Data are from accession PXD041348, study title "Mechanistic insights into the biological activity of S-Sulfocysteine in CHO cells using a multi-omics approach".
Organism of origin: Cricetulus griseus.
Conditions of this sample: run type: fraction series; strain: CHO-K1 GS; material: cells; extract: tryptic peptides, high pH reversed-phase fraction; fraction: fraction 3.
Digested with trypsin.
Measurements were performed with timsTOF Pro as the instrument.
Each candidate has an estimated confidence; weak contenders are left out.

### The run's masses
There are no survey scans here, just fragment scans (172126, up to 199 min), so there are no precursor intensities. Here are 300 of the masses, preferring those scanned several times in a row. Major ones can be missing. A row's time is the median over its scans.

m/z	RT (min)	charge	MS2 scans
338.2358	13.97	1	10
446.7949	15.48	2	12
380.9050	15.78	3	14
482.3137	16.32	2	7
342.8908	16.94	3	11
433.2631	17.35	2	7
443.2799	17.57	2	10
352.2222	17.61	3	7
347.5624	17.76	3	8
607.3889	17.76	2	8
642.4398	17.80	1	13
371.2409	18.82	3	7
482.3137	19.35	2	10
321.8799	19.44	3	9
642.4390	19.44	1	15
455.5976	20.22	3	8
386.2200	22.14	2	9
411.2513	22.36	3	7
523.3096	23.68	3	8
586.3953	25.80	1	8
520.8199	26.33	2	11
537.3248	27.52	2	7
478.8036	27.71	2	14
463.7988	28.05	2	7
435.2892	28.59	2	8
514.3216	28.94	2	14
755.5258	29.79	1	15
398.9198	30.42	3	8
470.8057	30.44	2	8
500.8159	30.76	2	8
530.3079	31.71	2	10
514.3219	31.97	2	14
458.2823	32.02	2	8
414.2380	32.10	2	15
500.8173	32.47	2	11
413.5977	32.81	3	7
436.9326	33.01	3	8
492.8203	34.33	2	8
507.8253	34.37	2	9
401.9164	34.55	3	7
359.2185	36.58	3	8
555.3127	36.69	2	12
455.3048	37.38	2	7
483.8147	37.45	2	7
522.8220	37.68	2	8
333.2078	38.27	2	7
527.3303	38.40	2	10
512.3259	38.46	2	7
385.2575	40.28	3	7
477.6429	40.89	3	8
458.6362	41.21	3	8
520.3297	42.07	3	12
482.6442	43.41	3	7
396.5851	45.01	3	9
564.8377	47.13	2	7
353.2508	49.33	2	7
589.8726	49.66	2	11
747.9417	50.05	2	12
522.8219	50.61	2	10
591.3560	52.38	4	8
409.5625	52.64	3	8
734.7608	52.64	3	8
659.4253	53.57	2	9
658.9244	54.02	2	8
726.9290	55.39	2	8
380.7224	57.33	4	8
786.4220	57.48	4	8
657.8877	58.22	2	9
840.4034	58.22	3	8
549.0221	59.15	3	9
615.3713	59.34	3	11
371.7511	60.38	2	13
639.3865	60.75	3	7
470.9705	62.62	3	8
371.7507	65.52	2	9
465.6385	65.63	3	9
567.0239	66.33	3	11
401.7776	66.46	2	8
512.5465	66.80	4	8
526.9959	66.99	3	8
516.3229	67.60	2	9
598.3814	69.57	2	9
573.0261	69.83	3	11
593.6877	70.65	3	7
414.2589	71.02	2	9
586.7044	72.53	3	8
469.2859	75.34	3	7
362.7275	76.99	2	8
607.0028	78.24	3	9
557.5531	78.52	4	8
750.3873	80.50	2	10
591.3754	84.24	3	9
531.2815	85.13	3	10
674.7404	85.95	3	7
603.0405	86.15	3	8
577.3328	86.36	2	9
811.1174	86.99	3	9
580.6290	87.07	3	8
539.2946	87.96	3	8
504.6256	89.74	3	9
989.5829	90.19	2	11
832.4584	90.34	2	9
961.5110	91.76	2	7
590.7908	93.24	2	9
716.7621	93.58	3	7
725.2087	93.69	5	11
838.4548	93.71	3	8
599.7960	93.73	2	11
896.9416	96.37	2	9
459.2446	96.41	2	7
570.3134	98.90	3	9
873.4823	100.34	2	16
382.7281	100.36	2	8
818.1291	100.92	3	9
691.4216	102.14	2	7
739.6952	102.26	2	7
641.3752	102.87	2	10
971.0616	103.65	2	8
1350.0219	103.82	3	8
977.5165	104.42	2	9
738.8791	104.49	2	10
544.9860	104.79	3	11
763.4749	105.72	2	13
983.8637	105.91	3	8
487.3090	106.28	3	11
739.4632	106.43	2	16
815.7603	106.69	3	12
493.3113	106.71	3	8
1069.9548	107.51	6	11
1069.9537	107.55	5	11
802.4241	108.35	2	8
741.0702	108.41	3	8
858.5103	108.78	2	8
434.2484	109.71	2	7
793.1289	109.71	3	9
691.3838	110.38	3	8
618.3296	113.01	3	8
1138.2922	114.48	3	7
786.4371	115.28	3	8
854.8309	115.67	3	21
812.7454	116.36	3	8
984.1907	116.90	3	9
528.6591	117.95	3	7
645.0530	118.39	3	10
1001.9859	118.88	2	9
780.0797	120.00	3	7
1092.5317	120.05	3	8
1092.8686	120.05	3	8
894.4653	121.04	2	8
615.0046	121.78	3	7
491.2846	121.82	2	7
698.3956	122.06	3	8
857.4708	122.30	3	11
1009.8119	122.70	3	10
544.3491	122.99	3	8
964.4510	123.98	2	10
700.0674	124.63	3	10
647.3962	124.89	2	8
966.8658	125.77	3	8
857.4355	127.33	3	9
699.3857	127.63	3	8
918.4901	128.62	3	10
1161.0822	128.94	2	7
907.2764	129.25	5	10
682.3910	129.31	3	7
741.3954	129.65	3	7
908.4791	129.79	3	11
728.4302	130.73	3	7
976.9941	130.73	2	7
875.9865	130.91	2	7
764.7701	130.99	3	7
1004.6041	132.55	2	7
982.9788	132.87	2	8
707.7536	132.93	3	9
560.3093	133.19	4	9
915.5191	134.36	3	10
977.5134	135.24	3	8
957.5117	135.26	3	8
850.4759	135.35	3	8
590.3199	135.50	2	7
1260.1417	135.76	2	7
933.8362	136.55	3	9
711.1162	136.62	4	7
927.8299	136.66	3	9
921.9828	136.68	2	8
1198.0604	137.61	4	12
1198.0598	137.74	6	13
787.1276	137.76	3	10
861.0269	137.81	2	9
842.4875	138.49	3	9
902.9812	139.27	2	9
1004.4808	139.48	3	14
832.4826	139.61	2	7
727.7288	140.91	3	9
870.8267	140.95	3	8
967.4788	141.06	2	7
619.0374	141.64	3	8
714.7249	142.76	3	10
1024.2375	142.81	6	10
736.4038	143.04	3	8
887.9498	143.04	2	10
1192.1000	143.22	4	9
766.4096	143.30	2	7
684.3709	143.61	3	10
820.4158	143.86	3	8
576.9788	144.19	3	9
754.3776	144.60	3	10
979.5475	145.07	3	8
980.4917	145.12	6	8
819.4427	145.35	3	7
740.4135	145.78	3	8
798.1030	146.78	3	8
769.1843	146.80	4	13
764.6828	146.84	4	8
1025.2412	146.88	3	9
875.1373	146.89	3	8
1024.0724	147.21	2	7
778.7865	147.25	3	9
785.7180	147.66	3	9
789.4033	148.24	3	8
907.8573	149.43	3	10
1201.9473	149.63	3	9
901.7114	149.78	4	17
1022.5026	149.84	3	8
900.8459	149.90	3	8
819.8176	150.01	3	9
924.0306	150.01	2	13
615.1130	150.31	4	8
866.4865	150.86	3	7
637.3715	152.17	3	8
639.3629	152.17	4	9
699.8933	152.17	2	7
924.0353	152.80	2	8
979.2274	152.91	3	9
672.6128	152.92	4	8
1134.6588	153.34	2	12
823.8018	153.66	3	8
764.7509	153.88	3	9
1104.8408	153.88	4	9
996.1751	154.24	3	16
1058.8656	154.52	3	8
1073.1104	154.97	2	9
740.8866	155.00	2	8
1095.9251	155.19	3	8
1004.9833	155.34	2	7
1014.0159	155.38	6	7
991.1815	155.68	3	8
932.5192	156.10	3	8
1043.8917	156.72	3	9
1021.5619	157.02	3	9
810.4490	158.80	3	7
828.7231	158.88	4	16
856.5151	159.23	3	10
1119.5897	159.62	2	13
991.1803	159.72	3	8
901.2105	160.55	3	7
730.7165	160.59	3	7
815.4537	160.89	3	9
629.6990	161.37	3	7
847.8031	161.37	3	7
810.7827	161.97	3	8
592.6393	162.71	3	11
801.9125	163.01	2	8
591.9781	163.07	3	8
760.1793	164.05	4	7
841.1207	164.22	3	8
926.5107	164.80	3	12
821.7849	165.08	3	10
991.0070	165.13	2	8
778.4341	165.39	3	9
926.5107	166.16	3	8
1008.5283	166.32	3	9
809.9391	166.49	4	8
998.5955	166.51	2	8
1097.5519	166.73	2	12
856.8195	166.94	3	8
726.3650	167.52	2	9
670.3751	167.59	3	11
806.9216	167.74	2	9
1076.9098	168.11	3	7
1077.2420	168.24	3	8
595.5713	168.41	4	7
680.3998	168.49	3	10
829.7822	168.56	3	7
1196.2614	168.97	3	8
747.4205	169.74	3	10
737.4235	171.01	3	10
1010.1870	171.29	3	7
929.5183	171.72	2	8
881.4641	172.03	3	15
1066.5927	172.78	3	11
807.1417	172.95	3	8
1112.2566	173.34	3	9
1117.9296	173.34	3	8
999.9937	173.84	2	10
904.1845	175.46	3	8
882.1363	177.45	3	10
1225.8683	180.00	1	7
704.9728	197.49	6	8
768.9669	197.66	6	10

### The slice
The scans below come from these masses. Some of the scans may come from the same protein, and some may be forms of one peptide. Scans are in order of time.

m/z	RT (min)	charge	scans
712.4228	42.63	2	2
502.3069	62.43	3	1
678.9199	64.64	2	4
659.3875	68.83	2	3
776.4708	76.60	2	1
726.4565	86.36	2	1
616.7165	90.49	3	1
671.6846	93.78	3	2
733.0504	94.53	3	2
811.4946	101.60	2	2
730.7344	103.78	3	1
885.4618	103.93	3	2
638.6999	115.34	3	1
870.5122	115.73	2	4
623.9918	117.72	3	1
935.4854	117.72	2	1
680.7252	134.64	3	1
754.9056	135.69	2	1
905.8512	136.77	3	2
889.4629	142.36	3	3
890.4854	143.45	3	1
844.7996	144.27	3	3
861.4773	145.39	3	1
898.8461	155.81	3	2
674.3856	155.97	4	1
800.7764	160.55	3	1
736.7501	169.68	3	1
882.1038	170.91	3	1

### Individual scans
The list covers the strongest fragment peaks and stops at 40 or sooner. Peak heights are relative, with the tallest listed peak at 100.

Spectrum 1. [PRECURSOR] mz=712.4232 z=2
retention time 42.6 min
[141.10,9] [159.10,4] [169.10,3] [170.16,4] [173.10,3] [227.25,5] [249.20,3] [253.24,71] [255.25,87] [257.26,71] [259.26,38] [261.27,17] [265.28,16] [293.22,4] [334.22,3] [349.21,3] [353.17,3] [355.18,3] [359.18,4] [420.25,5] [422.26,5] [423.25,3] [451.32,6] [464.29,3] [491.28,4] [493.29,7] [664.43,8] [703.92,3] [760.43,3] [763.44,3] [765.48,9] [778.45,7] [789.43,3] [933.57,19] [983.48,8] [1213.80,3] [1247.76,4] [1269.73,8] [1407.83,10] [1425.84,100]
Assignments: -
Best match: not identified

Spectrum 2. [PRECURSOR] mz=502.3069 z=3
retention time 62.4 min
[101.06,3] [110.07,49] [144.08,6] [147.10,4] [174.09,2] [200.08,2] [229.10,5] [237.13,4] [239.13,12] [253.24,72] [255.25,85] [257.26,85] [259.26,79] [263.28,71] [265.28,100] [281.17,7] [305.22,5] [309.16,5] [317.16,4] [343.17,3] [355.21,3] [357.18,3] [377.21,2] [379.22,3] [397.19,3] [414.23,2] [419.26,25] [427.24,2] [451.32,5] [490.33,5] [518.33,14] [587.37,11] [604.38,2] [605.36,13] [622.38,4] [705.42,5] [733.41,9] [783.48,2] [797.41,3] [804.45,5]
Assignments:
* 110.07 = imm. H
* 419.26 = b1
* 451.32 = y1
* 490.33 = a2
* 518.33 = b2
* 605.36 = b3
* 705.42 = a4
* 733.41 = b4
* 804.45 = b5
Best match: [+304.2071]-NVSQAIHK[+304.2071]
Certainty: firm, 99%
Lower-ranked matches: none found

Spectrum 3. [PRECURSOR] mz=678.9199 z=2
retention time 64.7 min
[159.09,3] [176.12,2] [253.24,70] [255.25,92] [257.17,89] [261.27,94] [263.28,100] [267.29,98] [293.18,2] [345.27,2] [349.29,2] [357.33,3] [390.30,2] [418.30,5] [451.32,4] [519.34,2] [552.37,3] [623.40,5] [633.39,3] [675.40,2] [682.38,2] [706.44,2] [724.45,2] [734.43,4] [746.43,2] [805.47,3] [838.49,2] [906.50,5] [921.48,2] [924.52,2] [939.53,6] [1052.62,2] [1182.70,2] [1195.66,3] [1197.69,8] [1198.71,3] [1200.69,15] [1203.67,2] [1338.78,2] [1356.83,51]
Assignments:
* 390.30 = a1
* 418.30 = b1
* 451.32 = y1
* 519.34 = b2
* 552.37 = y2
* 623.40 = y3
* 633.39 = b3
* 706.44 = y4-H2O
* 724.45 = y4
* 734.43 = b4
* 805.47 = b5
* 838.49 = y5
* 939.53 = y6
* 1356.83 = precursor
Best match: [+304.2071]-LTNTATK[+304.2071]
Certainty: good, 90%
Lower-ranked matches: none found

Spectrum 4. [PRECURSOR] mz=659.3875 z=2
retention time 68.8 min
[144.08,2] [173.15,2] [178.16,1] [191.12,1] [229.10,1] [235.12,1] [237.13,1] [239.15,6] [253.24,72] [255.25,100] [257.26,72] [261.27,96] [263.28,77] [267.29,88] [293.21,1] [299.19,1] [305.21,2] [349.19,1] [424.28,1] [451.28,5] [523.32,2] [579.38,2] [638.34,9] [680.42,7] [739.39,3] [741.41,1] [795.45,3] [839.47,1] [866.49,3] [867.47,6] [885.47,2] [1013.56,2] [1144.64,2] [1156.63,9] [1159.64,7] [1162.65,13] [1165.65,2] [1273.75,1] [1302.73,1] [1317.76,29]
Assignments:
* 305.21 = whole tag
* 579.38 = y3
* 638.34 = b3
* 680.42 = y4
* 739.39 = b4
* 867.47 = b6
* 1317.76 = precursor
Best match: [+304.2071]-VSM[+15.9949]TGAK[+304.2071]
Certainty: tentative, 40%
Lower-ranked matches: none found

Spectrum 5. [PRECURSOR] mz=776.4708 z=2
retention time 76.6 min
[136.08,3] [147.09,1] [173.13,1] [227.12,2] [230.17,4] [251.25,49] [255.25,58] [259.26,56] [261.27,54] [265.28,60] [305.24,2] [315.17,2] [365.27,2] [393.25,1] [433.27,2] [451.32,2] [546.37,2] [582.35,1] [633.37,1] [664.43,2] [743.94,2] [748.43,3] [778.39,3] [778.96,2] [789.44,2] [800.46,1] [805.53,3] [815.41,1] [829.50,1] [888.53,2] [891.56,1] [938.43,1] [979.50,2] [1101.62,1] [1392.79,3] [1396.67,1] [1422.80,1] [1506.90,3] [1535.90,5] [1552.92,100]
Assignments:
* 433.27 = b1
* 451.32 = y1
* 664.43 = y3
* 789.44 = b4
* 891.56 = y5
* 1101.62 = b7
Best match: [+304.2071]-QVEQVVNK[+304.2071]
Certainty: good, 90%
Lower-ranked matches: none found

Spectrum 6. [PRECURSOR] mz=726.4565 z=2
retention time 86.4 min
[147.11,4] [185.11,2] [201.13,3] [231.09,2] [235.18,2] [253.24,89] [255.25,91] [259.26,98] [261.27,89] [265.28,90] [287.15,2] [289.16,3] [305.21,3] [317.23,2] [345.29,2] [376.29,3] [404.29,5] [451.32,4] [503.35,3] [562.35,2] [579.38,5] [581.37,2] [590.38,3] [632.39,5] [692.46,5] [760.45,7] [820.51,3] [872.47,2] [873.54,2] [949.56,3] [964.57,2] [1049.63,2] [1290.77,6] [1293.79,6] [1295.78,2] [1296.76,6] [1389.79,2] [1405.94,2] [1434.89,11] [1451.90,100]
Assignments:
* 305.21 = whole tag
* 376.29 = a1
* 404.29 = b1
* 451.32 = y1
* 503.35 = b2
* 562.35 = y2-NH3
* 579.38 = y2
* 632.39 = b3
* 692.46 = y3
* 760.45 = b4
* 820.51 = y4
* 873.54 = b5
* 949.56 = y5
* 1451.90 = precursor
Best match: [+304.2071]-VVEQLQK[+304.2071]
Certainty: good, 90%
Lower-ranked matches: none found

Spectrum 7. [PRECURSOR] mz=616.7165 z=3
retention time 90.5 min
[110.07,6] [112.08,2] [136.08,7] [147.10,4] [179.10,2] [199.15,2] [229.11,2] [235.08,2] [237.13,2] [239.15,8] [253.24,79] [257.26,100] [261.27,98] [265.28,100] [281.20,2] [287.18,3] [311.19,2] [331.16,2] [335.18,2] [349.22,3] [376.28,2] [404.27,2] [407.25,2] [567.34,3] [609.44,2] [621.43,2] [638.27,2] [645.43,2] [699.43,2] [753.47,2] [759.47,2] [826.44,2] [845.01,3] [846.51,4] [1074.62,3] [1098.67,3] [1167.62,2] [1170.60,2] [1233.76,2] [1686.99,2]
Assignments:
* 621.43 = y3
* 699.43 = b7++
* 1098.67 = b4
Best match: [+304.2071]-K[+304.2071]FVDEGIK[+304.2071]
Certainty: good, 90%
Lower-ranked matches: none found

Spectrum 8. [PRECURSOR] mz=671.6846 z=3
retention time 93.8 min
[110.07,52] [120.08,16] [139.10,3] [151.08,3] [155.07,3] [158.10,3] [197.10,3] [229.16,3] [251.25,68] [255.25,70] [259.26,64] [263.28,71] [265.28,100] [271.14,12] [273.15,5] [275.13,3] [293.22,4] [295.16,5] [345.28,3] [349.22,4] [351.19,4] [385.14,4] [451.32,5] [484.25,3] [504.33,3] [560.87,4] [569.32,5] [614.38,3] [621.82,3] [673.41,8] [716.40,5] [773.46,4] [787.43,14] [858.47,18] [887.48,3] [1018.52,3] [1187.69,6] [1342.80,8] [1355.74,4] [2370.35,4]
Assignments:
* 110.07 = imm. H
* 120.08 = imm. F
* 349.22 = y3-H2O++
* 451.32 = y1
* 569.32 = b2
* 614.38 = y2
* 716.40 = b3
* 787.43 = b4
* 858.47 = b5
* 887.48 = y5
* 1018.52 = y6
Best match: [+304.2071]-YTFAAHMDGTYK[+304.2071]
Certainty: firm, 99%
Lower-ranked matches: none found

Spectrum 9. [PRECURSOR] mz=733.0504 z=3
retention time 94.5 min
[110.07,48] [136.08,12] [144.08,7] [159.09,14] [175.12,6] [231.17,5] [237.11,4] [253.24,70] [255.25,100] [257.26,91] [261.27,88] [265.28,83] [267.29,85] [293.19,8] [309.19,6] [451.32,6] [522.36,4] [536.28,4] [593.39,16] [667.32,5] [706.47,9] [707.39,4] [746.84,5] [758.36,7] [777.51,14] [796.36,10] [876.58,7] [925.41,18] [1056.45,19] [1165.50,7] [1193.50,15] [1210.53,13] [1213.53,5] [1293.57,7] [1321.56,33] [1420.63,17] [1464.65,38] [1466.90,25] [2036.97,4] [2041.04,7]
Assignments:
* 110.07 = imm. H
* 451.32 = y1
* 522.36 = y2
* 536.28 = b2
* 593.39 = y3
* 667.32 = b3
* 706.47 = y4
* 777.51 = y5
* 796.36 = b4
* 876.58 = y6
* 925.41 = b5
* 1056.45 = b6
* 1193.50 = b7
* 1293.57 = a8
* 1321.56 = b8
* 1420.63 = b9
Best match: [+304.2071]-AC[+57.0215]MEEMHQVAIAAK[+304.2071]
Certainty: firm, 99%
Lower-ranked matches: none found

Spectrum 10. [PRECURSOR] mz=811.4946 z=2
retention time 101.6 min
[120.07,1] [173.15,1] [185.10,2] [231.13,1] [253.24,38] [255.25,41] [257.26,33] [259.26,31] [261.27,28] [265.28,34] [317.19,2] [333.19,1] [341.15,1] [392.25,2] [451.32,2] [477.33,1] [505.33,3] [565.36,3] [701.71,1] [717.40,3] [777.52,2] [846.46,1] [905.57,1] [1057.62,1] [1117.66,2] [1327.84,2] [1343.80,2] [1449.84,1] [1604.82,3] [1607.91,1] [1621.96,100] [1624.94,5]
Assignments:
* 392.25 = b1
* 451.32 = y1
* 477.33 = a2
* 505.33 = b2
* 565.36 = y2
* 717.40 = b4
* 777.52 = y4
* 905.57 = y5
* 1057.62 = b7
* 1117.66 = y7
Best match: [+304.2071]-SLPDQLVNK[+304.2071]
Certainty: good, 85%
Lower-ranked matches: none found

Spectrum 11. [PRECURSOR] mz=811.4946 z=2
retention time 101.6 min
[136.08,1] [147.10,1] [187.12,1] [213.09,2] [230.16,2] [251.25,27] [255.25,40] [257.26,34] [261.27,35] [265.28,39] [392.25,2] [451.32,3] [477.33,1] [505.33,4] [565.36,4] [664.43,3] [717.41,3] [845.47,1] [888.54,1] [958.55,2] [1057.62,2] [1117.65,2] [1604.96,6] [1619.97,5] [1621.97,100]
Same precursor as scan 10 and at about the same time. The peaks in common include that scan's b1, b2, b4, b7, y1, y2 and y7.
Assignments:
* 392.25 = b1
* 451.32 = y1
* 477.33 = a2
* 505.33 = b2
* 565.36 = y2
* 664.43 = y3
* 717.41 = b4
* 845.47 = b5
* 888.54 = y5-NH3
* 958.55 = b6
* 1057.62 = b7
* 1117.65 = y7
* 1621.97 = precursor
Best match: [+304.2071]-SLPDQLVNK[+304.2071]
Certainty: good, 90%
Lower-ranked matches: none found

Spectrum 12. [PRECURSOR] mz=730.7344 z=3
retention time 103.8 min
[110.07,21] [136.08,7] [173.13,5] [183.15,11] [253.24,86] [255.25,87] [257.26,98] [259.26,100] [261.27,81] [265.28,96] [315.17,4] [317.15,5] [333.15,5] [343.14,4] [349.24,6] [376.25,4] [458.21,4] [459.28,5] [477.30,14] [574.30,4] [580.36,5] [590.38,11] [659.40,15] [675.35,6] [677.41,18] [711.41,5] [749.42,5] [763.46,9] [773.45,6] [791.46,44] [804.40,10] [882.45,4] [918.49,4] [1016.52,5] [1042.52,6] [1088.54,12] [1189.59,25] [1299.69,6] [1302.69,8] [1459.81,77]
Assignments:
* 110.07 = imm. H
* 136.08 = imm. Y
* 376.25 = b1
* 458.21 = y3-NH3
* 459.28 = b2-H2O
* 477.30 = b2
* 574.30 = y4
* 590.38 = b3
* 659.40 = b4-H2O
* 675.35 = y5
* 677.41 = b4
* 763.46 = a5
* 773.45 = b5-H2O
* 791.46 = b5
* 804.40 = y6
* 918.49 = b15-NH3++
* 1088.54 = y9
* 1189.59 = y10
Best match: [+304.2071]-ATISNPITGNLETVHYR
Certainty: firm, 99%
Lower-ranked matches: none found

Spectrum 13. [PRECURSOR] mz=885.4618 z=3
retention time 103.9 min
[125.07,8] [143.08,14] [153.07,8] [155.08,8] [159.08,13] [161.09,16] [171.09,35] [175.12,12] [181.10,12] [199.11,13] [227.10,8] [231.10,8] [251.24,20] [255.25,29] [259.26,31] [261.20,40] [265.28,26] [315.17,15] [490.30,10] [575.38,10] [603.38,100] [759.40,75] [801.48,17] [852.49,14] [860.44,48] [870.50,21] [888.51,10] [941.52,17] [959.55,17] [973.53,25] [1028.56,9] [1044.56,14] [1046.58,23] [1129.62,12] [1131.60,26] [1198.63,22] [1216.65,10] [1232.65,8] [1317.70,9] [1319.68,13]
Assignments:
* 159.08 = int. SA
* 175.12 = y1
* 181.10 = int. PT-H2O
* 199.11 = int. PT
* 227.10 = int. PE
* 231.10 = int. ET
* 490.30 = b2
* 575.38 = a3
* 603.38 = b3
* 759.40 = y7
* 801.48 = b5
* 860.44 = y8
* 870.50 = b6-H2O
* 888.51 = b6
* 959.55 = b7
* 973.53 = y9
* 1028.56 = b8-H2O
* 1044.56 = y10
* 1046.58 = b8
* 1129.62 = b9-H2O
* 1131.60 = y11
* 1216.65 = b10-H2O
* 1232.65 = y12
* 1317.70 = b11-H2O
* 1319.68 = y13
Best match: [+304.2071]-ANLPTSASTSTSTSALTPETLGSR
Certainty: firm, 99%
Lower-ranked matches: none found

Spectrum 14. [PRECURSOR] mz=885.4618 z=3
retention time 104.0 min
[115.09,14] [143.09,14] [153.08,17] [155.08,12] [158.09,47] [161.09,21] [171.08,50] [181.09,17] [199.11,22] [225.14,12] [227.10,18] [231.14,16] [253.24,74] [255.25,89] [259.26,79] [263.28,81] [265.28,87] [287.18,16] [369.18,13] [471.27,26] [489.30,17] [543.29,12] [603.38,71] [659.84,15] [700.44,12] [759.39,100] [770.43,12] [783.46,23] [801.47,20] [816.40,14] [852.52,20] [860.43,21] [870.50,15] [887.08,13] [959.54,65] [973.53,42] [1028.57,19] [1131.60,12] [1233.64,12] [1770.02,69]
Same precursor as scan 13 and at about the same time. Recurring here: scan 13's b3, b5, b7, y7, y8, y9 and y11.
Assignments:
* 158.09 = y1-NH3
* 603.38 = b3
* 700.44 = b4
* 759.39 = y7
* 783.46 = b5-H2O
* 801.47 = b5
* 860.43 = y8
* 870.50 = b6-H2O
* 959.54 = b7
* 973.53 = y9
* 1028.57 = b8-H2O
* 1131.60 = y11
Best match: [+304.2071]-ANLPTSASTSTSTSALTPETLGSR
Certainty: good, 90%
Lower-ranked matches: none found

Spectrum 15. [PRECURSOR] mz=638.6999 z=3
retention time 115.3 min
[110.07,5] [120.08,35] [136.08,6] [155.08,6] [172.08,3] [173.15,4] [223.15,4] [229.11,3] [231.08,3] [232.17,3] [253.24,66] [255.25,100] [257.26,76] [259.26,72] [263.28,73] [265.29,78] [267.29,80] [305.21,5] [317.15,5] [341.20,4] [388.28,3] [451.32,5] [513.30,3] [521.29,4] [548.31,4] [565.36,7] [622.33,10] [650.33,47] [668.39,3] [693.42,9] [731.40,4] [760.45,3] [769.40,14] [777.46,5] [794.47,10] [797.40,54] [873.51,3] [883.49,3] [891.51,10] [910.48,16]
Assignments:
* 120.08 = imm. F
* 305.21 = whole tag
* 451.32 = y1
* 521.29 = b2
* 565.36 = y2
* 622.33 = a3
* 650.33 = b3
* 693.42 = y4
* 769.40 = a4
* 794.47 = y5
* 797.40 = b4
* 873.51 = y6-H2O
* 891.51 = y6
* 910.48 = b5
Best match: [+304.2071]-TDEFILPTGANK[+304.2071]
Certainty: firm, 99%
Lower-ranked matches: none found

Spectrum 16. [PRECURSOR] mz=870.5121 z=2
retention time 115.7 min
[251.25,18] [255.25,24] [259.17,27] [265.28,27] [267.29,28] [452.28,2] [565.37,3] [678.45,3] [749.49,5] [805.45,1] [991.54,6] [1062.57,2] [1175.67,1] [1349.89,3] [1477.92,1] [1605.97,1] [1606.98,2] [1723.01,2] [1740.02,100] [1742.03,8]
Assignments:
* 452.28 = b1
* 565.37 = b2
* 678.45 = b3
* 749.49 = b4
* 991.54 = y6
* 1062.57 = y7
* 1175.67 = y8
* 1349.89 = b7
* 1477.92 = b8
* 1606.98 = b9
* 1740.02 = precursor
Best match: [+304.2071]-FILAPAK[+304.2071]QED
Certainty: good, 90%
Lower-ranked matches: none found

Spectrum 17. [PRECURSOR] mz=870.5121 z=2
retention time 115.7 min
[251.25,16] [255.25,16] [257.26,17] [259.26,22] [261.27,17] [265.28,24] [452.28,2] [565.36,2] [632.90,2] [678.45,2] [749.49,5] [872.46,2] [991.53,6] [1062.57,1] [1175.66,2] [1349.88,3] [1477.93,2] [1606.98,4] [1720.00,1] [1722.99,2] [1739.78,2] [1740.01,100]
Same precursor as scan 16 and at about the same time. Shared peaks include scan 16's b3, b4, b7, b8, b9, y6, y7 and y8.
Assignments:
* 452.28 = b1
* 565.36 = b2
* 678.45 = b3
* 749.49 = b4
* 991.53 = y6
* 1062.57 = y7
* 1175.66 = y8
* 1349.88 = b7
* 1477.93 = b8
* 1606.98 = b9
* 1740.01 = precursor
Best match: [+304.2071]-FILAPAK[+304.2071]QED
Certainty: good, 90%
Lower-ranked matches: none found

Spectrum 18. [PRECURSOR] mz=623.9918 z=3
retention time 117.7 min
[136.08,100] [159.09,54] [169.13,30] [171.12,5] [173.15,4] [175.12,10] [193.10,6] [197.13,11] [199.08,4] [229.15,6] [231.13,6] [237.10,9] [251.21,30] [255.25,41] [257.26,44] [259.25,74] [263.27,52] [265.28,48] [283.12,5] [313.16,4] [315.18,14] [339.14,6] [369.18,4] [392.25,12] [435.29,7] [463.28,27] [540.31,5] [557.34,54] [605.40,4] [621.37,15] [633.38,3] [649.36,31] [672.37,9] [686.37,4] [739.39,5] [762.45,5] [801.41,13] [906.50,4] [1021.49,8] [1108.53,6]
Assignments:
* 136.08 = imm. Y
* 159.09 = imm. W
* 169.13 = int. PV-CO
* 175.12 = y1
* 197.13 = int. PV
* 392.25 = b1
* 435.29 = a2
* 463.28 = b2
* 540.31 = y5-NH3
* 557.34 = y5
* 621.37 = a3
* 649.36 = b3
* 672.37 = y6
* 762.45 = b4
* 801.41 = y7
* 906.50 = b6
* 1021.49 = y9
* 1108.53 = y10
Best match: [+304.2071]-SAWLSGYEDPVVSR
Certainty: firm, 99%
Lower-ranked matches: none found

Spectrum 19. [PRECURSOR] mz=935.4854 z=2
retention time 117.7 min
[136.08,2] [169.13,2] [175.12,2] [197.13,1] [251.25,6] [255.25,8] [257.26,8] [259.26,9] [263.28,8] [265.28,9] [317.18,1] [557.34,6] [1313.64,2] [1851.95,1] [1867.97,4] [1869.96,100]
Assignments:
* 136.08 = imm. Y
* 175.12 = y1
* 557.34 = y5
* 1313.64 = b9
* 1869.96 = precursor
Best match: [+304.2071]-SAWLSGYEDPVVSR
Certainty: tentative, 60%
Lower-ranked matches: none found

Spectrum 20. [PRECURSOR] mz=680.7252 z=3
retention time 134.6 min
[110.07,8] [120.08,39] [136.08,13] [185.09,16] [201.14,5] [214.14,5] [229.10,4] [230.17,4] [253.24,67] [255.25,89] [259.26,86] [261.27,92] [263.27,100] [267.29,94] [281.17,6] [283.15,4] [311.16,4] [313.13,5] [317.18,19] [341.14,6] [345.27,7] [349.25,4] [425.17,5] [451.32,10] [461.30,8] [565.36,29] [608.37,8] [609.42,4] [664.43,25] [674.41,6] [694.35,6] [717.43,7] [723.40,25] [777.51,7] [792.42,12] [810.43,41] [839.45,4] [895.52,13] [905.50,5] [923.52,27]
Against scan 10, the neutral mass is about 418.18 Da heavier. The peaks in common include that scan's y1, y2 and y4. Shifted by that mass: that scan's b1 to 810.43 (b5 here), b2 to 923.52 (b6 here).
Assignments:
* 120.08 = imm. F
* 341.14 = int. PDQ
* 451.32 = y1
* 461.30 = b2
* 565.36 = y2
* 608.37 = b3
* 664.43 = y3
* 723.40 = b4
* 777.51 = y4
* 792.42 = b5-H2O
* 810.43 = b5
* 895.52 = a6
* 905.50 = b6-H2O
* 923.52 = b6
Best match: [+304.2071]-VGFDSLPDQLVNK[+304.2071]
Certainty: firm, 99%
Lower-ranked matches: none found

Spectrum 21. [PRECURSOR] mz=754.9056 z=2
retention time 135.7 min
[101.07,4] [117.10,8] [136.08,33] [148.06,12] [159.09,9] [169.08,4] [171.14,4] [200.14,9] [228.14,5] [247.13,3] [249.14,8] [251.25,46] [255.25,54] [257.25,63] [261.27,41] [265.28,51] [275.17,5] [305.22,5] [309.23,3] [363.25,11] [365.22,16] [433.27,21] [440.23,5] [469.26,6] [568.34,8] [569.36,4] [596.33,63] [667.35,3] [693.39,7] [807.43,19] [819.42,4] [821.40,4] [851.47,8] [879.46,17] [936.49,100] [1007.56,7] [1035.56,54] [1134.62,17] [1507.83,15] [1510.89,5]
Assignments:
* 136.08 = imm. Y
* 148.06 = y1
* 159.09 = imm. W
* 200.14 = int. VQ-CO
* 228.14 = int. VQ
* 247.13 = y2
* 305.22 = whole tag
* 433.27 = b1
* 440.23 = int. PWGV
* 568.34 = a2
* 596.33 = b2
* 693.39 = b3
* 851.47 = a4
* 879.46 = b4
* 936.49 = b5
* 1007.56 = a6
* 1035.56 = b6
* 1134.62 = b7
Best match: [+304.2071]-QYPWGVVQVE
Certainty: firm, 99%
Lower-ranked matches: none found

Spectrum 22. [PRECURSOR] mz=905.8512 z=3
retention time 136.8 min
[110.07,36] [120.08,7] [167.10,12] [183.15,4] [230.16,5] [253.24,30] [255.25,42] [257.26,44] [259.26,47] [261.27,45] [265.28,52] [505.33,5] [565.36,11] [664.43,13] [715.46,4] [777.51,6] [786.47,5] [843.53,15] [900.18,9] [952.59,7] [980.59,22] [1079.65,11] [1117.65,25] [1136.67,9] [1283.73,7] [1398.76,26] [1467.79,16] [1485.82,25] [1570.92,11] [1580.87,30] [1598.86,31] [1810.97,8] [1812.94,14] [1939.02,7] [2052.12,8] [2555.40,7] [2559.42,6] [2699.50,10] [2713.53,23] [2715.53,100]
Compared with scan 20, this peptide measures about 675.38 Da heavier. The peaks in common include scan 20's y2, y3 and y4. Shifted by that mass: scan 20's b2 to 1136.67 (b9 here), b3 to 1283.73 (b10 here), b4 to 1398.76 (b11 here), b5 to 1485.82 (b12 here), b6 to 1598.86 (b13 here).
Assignments:
* 110.07 = imm. H
* 120.08 = imm. F
* 505.33 = b2
* 565.36 = y2
* 664.43 = y3
* 715.46 = b4
* 777.51 = y4
* 843.53 = b6
* 900.18 = precursor-NH3+++
* 952.59 = a7
* 980.59 = b7
* 1079.65 = b8
* 1117.65 = y7
* 1136.67 = b9
* 1283.73 = b10
* 1398.76 = b11
* 1467.79 = b12-H2O
* 1485.82 = b12
* 1580.87 = b13-H2O
* 1598.86 = b13
* 1810.97 = b15
* 1939.02 = b16
* 2052.12 = b17
* 2715.53 = precursor
Best match: [+304.2071]-TVPLAGHVGFDSLPDQLVNK[+304.2071]
Certainty: firm, 99%
Lower-ranked matches: none found

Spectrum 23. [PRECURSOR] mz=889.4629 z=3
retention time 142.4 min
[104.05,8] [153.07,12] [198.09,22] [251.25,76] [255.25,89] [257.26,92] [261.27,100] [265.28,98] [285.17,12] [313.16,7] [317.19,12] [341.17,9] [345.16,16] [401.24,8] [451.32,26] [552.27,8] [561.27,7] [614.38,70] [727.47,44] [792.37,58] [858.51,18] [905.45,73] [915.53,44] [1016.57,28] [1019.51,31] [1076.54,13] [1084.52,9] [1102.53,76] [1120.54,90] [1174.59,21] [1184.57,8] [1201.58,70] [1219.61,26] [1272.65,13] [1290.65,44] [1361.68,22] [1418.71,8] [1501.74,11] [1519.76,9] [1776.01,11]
Assignments:
* 104.05 = imm. M
* 451.32 = y1
* 614.38 = y2
* 727.47 = y3
* 792.37 = b5
* 858.51 = y4
* 905.45 = b6
* 915.53 = y5
* 1016.57 = y6
* 1019.51 = b7
* 1102.53 = b8-H2O
* 1120.54 = b8
* 1201.58 = b9-H2O
* 1219.61 = b9
* 1272.65 = b10-H2O
* 1290.65 = b10
* 1361.68 = b11
* 1418.71 = b12
* 1501.74 = b13-H2O
* 1519.76 = b13
Best match: [+304.2071]-GAEDDLNTVAAGTMTGMLYK[+304.2071]
Certainty: firm, 99%
Lower-ranked matches: none found

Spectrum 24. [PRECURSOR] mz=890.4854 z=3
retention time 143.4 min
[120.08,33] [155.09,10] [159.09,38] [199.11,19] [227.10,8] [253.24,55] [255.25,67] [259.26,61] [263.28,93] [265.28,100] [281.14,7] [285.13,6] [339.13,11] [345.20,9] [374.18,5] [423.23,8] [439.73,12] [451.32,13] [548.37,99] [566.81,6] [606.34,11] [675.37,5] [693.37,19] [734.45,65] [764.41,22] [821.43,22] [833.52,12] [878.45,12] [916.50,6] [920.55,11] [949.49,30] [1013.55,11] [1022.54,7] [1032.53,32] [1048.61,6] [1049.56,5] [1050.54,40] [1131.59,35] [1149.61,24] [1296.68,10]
Assignments:
* 120.08 = imm. F
* 159.09 = imm. W
* 199.11 = int. PE-CO
* 227.10 = int. PE
* 451.32 = y1
* 548.37 = y2
* 606.34 = b3
* 675.37 = b4-H2O
* 693.37 = b4
* 734.45 = y3
* 764.41 = b5
* 821.43 = b6
* 833.52 = y4
* 878.45 = b7
* 916.50 = y15-NH3++
* 920.55 = y5
* 949.49 = b8
* 1022.54 = a9
* 1032.53 = b9-H2O
* 1048.61 = y7
* 1050.54 = b9
* 1131.59 = b10-H2O
* 1149.61 = b10
* 1296.68 = b11
Best match: [+304.2071]-SDVSAGGATVFPEVGASVWPK[+304.2071]
Certainty: firm, 99%
Lower-ranked matches: none found

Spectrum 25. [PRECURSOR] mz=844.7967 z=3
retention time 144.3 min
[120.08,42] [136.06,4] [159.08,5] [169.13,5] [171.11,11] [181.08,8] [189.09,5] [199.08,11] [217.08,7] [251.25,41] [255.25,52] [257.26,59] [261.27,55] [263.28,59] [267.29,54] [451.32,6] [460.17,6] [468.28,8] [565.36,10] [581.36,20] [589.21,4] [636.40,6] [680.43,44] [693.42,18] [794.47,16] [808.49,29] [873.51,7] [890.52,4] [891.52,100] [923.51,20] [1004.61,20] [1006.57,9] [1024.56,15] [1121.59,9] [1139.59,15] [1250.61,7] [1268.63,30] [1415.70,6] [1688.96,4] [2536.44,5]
Compared with scan 15, the neutral mass is about 618.29 Da heavier. Recurring here: scan 15's y1, y2, y4, y5 and y6. Shifted by that mass: scan 15's b2 to 1139.59 (b7 here), b3 to 1268.63 (b8 here), b4 to 1415.70 (b9 here).
Assignments:
* 120.08 = imm. F
* 451.32 = y1
* 460.17 = int. QDTD
* 468.28 = b1
* 565.36 = y2
* 581.36 = b2
* 636.40 = y3
* 680.43 = b3
* 693.42 = y4
* 794.47 = y5
* 808.49 = b4
* 873.51 = y6-H2O
* 891.52 = y6
* 923.51 = b5
* 1004.61 = y7
* 1024.56 = b6
* 1121.59 = b7-H2O
* 1139.59 = b7
* 1250.61 = b8-H2O
* 1268.63 = b8
* 1415.70 = b9
Best match: [+304.2071]-YLVQDTDEFILPTGANK[+304.2071]
Certainty: firm, 99%
Lower-ranked matches: none found

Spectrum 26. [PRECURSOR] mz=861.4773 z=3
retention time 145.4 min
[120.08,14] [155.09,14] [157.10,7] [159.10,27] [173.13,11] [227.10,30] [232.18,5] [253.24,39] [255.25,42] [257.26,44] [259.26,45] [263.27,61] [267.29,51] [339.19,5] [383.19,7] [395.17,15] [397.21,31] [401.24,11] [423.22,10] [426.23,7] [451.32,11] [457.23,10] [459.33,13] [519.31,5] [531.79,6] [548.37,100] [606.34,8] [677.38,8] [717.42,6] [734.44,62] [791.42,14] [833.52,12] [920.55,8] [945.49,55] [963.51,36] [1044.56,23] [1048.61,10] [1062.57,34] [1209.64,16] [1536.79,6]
Relative to scan 24, the neutral mass is about 87.02 Da lighter. Shared peaks include that scan's y1, y2, y3, y4, y5 and y7. Shifted by that mass: that scan's b3 to 519.31 (b2 here), b4 to 606.34 (b3 here), b5 to 677.38 (b4 here), b7 to 791.42 (b6 here), b9 to 963.51 (b8 here).
Assignments:
* 120.08 = imm. F
* 227.10 = int. PE
* 383.19 = int. PEVG
* 451.32 = y1
* 519.31 = b2
* 548.37 = y2
* 606.34 = b3
* 677.38 = b4
* 717.42 = y3-NH3
* 734.44 = y3
* 791.42 = b6
* 833.52 = y4
* 920.55 = y5
* 945.49 = b8-H2O
* 963.51 = b8
* 1044.56 = b9-H2O
* 1048.61 = y7
* 1062.57 = b9
* 1209.64 = b10
Best match: [+304.2071]-DVSAGGATVFPEVGASVWPK[+304.2071]
Certainty: firm, 99%
Lower-ranked matches: none found

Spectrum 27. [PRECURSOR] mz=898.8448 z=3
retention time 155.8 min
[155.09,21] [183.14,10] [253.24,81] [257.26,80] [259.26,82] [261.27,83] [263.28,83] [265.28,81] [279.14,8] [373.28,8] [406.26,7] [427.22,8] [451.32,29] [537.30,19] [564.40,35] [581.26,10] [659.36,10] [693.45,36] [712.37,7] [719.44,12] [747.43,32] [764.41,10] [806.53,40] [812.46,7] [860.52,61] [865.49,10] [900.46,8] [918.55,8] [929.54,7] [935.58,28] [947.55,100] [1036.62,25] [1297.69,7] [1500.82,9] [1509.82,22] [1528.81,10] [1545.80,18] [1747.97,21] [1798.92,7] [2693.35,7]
Assignments:
* 406.26 = b1
* 451.32 = y1
* 537.30 = b2
* 564.40 = y2
* 693.45 = y3
* 719.44 = a4
* 747.43 = b4
* 806.53 = y4
* 860.52 = b5
* 865.49 = y13-H2O++
* 918.55 = y5-NH3
* 929.54 = b6-H2O
* 935.58 = y5
* 947.55 = b6
* 1036.62 = y6
* 1528.81 = b12-NH3
* 1747.97 = y13
Best match: [+304.2071]-TMPILSPGNTQTLTELELK[+304.2071]
Certainty: firm, 99%
Lower-ranked matches: none found

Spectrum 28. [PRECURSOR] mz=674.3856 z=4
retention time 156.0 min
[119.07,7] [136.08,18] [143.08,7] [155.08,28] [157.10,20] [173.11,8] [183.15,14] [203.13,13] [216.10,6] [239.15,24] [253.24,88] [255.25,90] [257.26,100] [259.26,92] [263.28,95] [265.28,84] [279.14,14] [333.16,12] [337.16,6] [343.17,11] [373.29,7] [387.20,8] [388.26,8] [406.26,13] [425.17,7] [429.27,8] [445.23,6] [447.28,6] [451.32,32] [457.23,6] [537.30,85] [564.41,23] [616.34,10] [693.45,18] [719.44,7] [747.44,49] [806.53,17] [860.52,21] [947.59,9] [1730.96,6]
The same neutral mass as scan 27, in a different charge state and at about the same time. The peaks in common include that scan's b1, b2, b4, b5, y1, y2, y3 and y4.
Assignments:
* 406.26 = b1
* 445.23 = int. TLTE
* 451.32 = y1
* 537.30 = b2
* 564.41 = y2
* 616.34 = b3-H2O
* 693.45 = y3
* 719.44 = a4
* 747.44 = b4
* 806.53 = y4
* 860.52 = b5
* 1730.96 = y13-NH3
Best match: [+304.2071]-TMPILSPGNTQTLTELELK[+304.2071]
Certainty: good, 90%
Lower-ranked matches: none found

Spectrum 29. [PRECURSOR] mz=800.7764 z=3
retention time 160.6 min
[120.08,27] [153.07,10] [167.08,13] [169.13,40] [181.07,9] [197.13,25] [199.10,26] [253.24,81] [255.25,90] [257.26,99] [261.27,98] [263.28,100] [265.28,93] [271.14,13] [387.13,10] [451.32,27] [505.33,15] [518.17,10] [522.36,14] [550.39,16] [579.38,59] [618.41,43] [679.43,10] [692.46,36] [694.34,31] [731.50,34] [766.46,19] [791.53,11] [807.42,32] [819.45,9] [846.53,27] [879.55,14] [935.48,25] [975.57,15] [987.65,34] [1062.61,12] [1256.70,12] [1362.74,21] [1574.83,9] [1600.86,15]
Assignments:
* 451.32 = y1
* 550.39 = y2
* 679.43 = y3
* 694.34 = b3
* 766.46 = y4
* 807.42 = b4
* 879.55 = y5
* 935.48 = b5
Best match: [+304.2071]-EEMLQMQDIVLSEVK[+304.2071]
Certainty: good, 90%
Lower-ranked matches: none found
Probably mixed in: [+304.2071]-SILIDESTQATEPEC[+57.0215]MVPVVLGAK[+304.2071] (4+), giving b2 505.33, y3 579.38, b3 618.41, y4 692.46, b4 731.50, b5 846.53, b6 975.57, y7 987.65, b10 1362.74

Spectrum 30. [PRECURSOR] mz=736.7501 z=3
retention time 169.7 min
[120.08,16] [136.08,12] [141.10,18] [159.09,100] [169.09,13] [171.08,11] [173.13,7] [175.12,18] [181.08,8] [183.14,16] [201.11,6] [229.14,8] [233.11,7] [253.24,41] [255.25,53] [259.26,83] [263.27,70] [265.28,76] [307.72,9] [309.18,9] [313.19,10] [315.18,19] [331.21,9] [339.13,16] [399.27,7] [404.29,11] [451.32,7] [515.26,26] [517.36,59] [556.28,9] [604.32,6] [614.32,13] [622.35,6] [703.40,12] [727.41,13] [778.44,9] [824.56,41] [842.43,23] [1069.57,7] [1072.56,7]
Assignments:
* 159.09 = imm. W
* 175.12 = y1
* 404.29 = b1
* 515.26 = y5
* 517.36 = b2
* 614.32 = y6
* 727.41 = y7
* 824.56 = b5
* 842.43 = y8
* 1069.57 = y10
Best match: [+304.2071]-VLPPLWENLDLVPAGDR
Certainty: firm, 99%
Lower-ranked matches: none found

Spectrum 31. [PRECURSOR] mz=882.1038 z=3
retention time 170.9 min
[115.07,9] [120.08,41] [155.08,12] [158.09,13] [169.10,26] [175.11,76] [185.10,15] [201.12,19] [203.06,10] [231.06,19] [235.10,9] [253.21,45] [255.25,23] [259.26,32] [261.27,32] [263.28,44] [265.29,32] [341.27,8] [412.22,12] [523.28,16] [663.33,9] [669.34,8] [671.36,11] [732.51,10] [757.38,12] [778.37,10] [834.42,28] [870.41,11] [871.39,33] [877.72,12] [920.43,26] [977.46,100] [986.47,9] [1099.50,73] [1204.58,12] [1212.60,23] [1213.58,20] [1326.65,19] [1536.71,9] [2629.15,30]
Assignments:
* 120.08 = imm. F
* 669.34 = b3
* 871.39 = b5
* 920.43 = y8
* 977.46 = y9
* 1099.50 = b7
* 1204.58 = y11
* 1212.60 = b8
* 1536.71 = b11-H2O
Best match: [+304.2071]-GC[+57.0215]FSDLDLIDNLGPAMMLSDR
Certainty: good, 90%
Lower-ranked matches: none found

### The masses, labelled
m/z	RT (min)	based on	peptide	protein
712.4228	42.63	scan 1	unlabelled	-
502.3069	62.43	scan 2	[+304.2071]-NVSQAIHK[+304.2071]	Polb
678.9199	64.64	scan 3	[+304.2071]-LTNTATK[+304.2071]	P4ha1
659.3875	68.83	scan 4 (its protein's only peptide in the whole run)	[+304.2071]-VSM[+15.9949]TGAK[+304.2071] (only a guess)	CCNB1, if the peptide is right (rests on one peptide)
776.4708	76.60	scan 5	[+304.2071]-QVEQVVNK[+304.2071]	Cog4
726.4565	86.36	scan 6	[+304.2071]-VVEQLQK[+304.2071]	Polb
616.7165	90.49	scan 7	[+304.2071]-K[+304.2071]FVDEGIK[+304.2071]	Polb
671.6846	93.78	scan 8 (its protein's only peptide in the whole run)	[+304.2071]-YTFAAHMDGTYK[+304.2071]	TMED2 (rests on one peptide)
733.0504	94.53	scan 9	[+304.2071]-AC[+57.0215]MEEMHQVAIAAK[+304.2071]	Nup85
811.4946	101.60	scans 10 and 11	[+304.2071]-SLPDQLVNK[+304.2071]	Septin11
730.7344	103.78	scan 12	[+304.2071]-ATISNPITGNLETVHYR	P4ha1
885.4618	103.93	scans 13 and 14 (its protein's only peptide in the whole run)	[+304.2071]-ANLPTSASTSTSTSALTPETLGSR	Seipin (A0A8C2M922) (rests on one peptide)
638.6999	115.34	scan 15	[+304.2071]-TDEFILPTGANK[+304.2071]	Mitochondrial import inner membrane translocase subunit TIM23 (A0A8C2QNX5)
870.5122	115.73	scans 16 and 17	[+304.2071]-FILAPAK[+304.2071]QED	P4ha1
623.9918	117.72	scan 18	[+304.2071]-SAWLSGYEDPVVSR	P4ha1
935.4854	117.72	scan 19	[+304.2071]-SAWLSGYEDPVVSR (uncertain)	P4ha1, if the peptide is right
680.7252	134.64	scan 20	[+304.2071]-VGFDSLPDQLVNK[+304.2071]	Septin11
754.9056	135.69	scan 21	[+304.2071]-QYPWGVVQVE	Septin11
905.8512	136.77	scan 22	[+304.2071]-TVPLAGHVGFDSLPDQLVNK[+304.2071]	a variant or close relative of Septin11
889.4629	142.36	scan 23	[+304.2071]-GAEDDLNTVAAGTMTGMLYK[+304.2071]	Mitochondrial import inner membrane translocase subunit TIM23 (A0A8C2QNX5)
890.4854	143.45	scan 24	[+304.2071]-SDVSAGGATVFPEVGASVWPK[+304.2071]	P4ha1
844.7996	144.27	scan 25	[+304.2071]-YLVQDTDEFILPTGANK[+304.2071]	Mitochondrial import inner membrane translocase subunit TIM23 (A0A8C2QNX5)
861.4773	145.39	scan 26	[+304.2071]-DVSAGGATVFPEVGASVWPK[+304.2071]	P4ha1
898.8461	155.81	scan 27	[+304.2071]-TMPILSPGNTQTLTELELK[+304.2071]	Nup85
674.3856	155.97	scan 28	[+304.2071]-TMPILSPGNTQTLTELELK[+304.2071]	Nup85
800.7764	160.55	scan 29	[+304.2071]-EEMLQMQDIVLSEVK[+304.2071]	Polb
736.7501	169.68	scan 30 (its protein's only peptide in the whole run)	[+304.2071]-VLPPLWENLDLVPAGDR	Carbonic anhydrase (G3I927) (rests on one peptide)
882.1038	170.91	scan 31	[+304.2071]-GC[+57.0215]FSDLDLIDNLGPAMMLSDR	Nup85

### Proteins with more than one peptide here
- Scans 2, 6, 7 and 29: 4 peptides of DNA polymerase (Polb, G3HHH7). These scans cover residues 28-35, 113-120, 153-167 and 214-220 of its 335 residues.
- Scans 3, 12, 16, 17, 18, 24 and 26: 6 peptides of Prolyl 4-hydroxylase subunit alpha-1 (P4ha1, A0A8C2QE13). These scans cover residues 66-72, 321-330, 363-379, 383-396 and 458-478 of its 534 residues. Scan 19 may belong here too.
- Scans 9, 27, 28 and 31: 3 peptides of Nuclear pore complex protein Nup85 (Nup85, A0A9J7GBW9). These scans cover residues 112-125, 240-258 and 515-535 of its 657 residues.
- Scans 10, 11, 20, 21 and 22: 4 peptides of Septin (Septin11, A0A9J7J874) or of its close relatives.
- Scans 15, 23 and 25: 3 peptides of Mitochondrial import inner membrane translocase subunit TIM23 (LOC100768872, A0A8C2QNX5). These scans cover residues 52-68 and 150-169 of its 209 residues.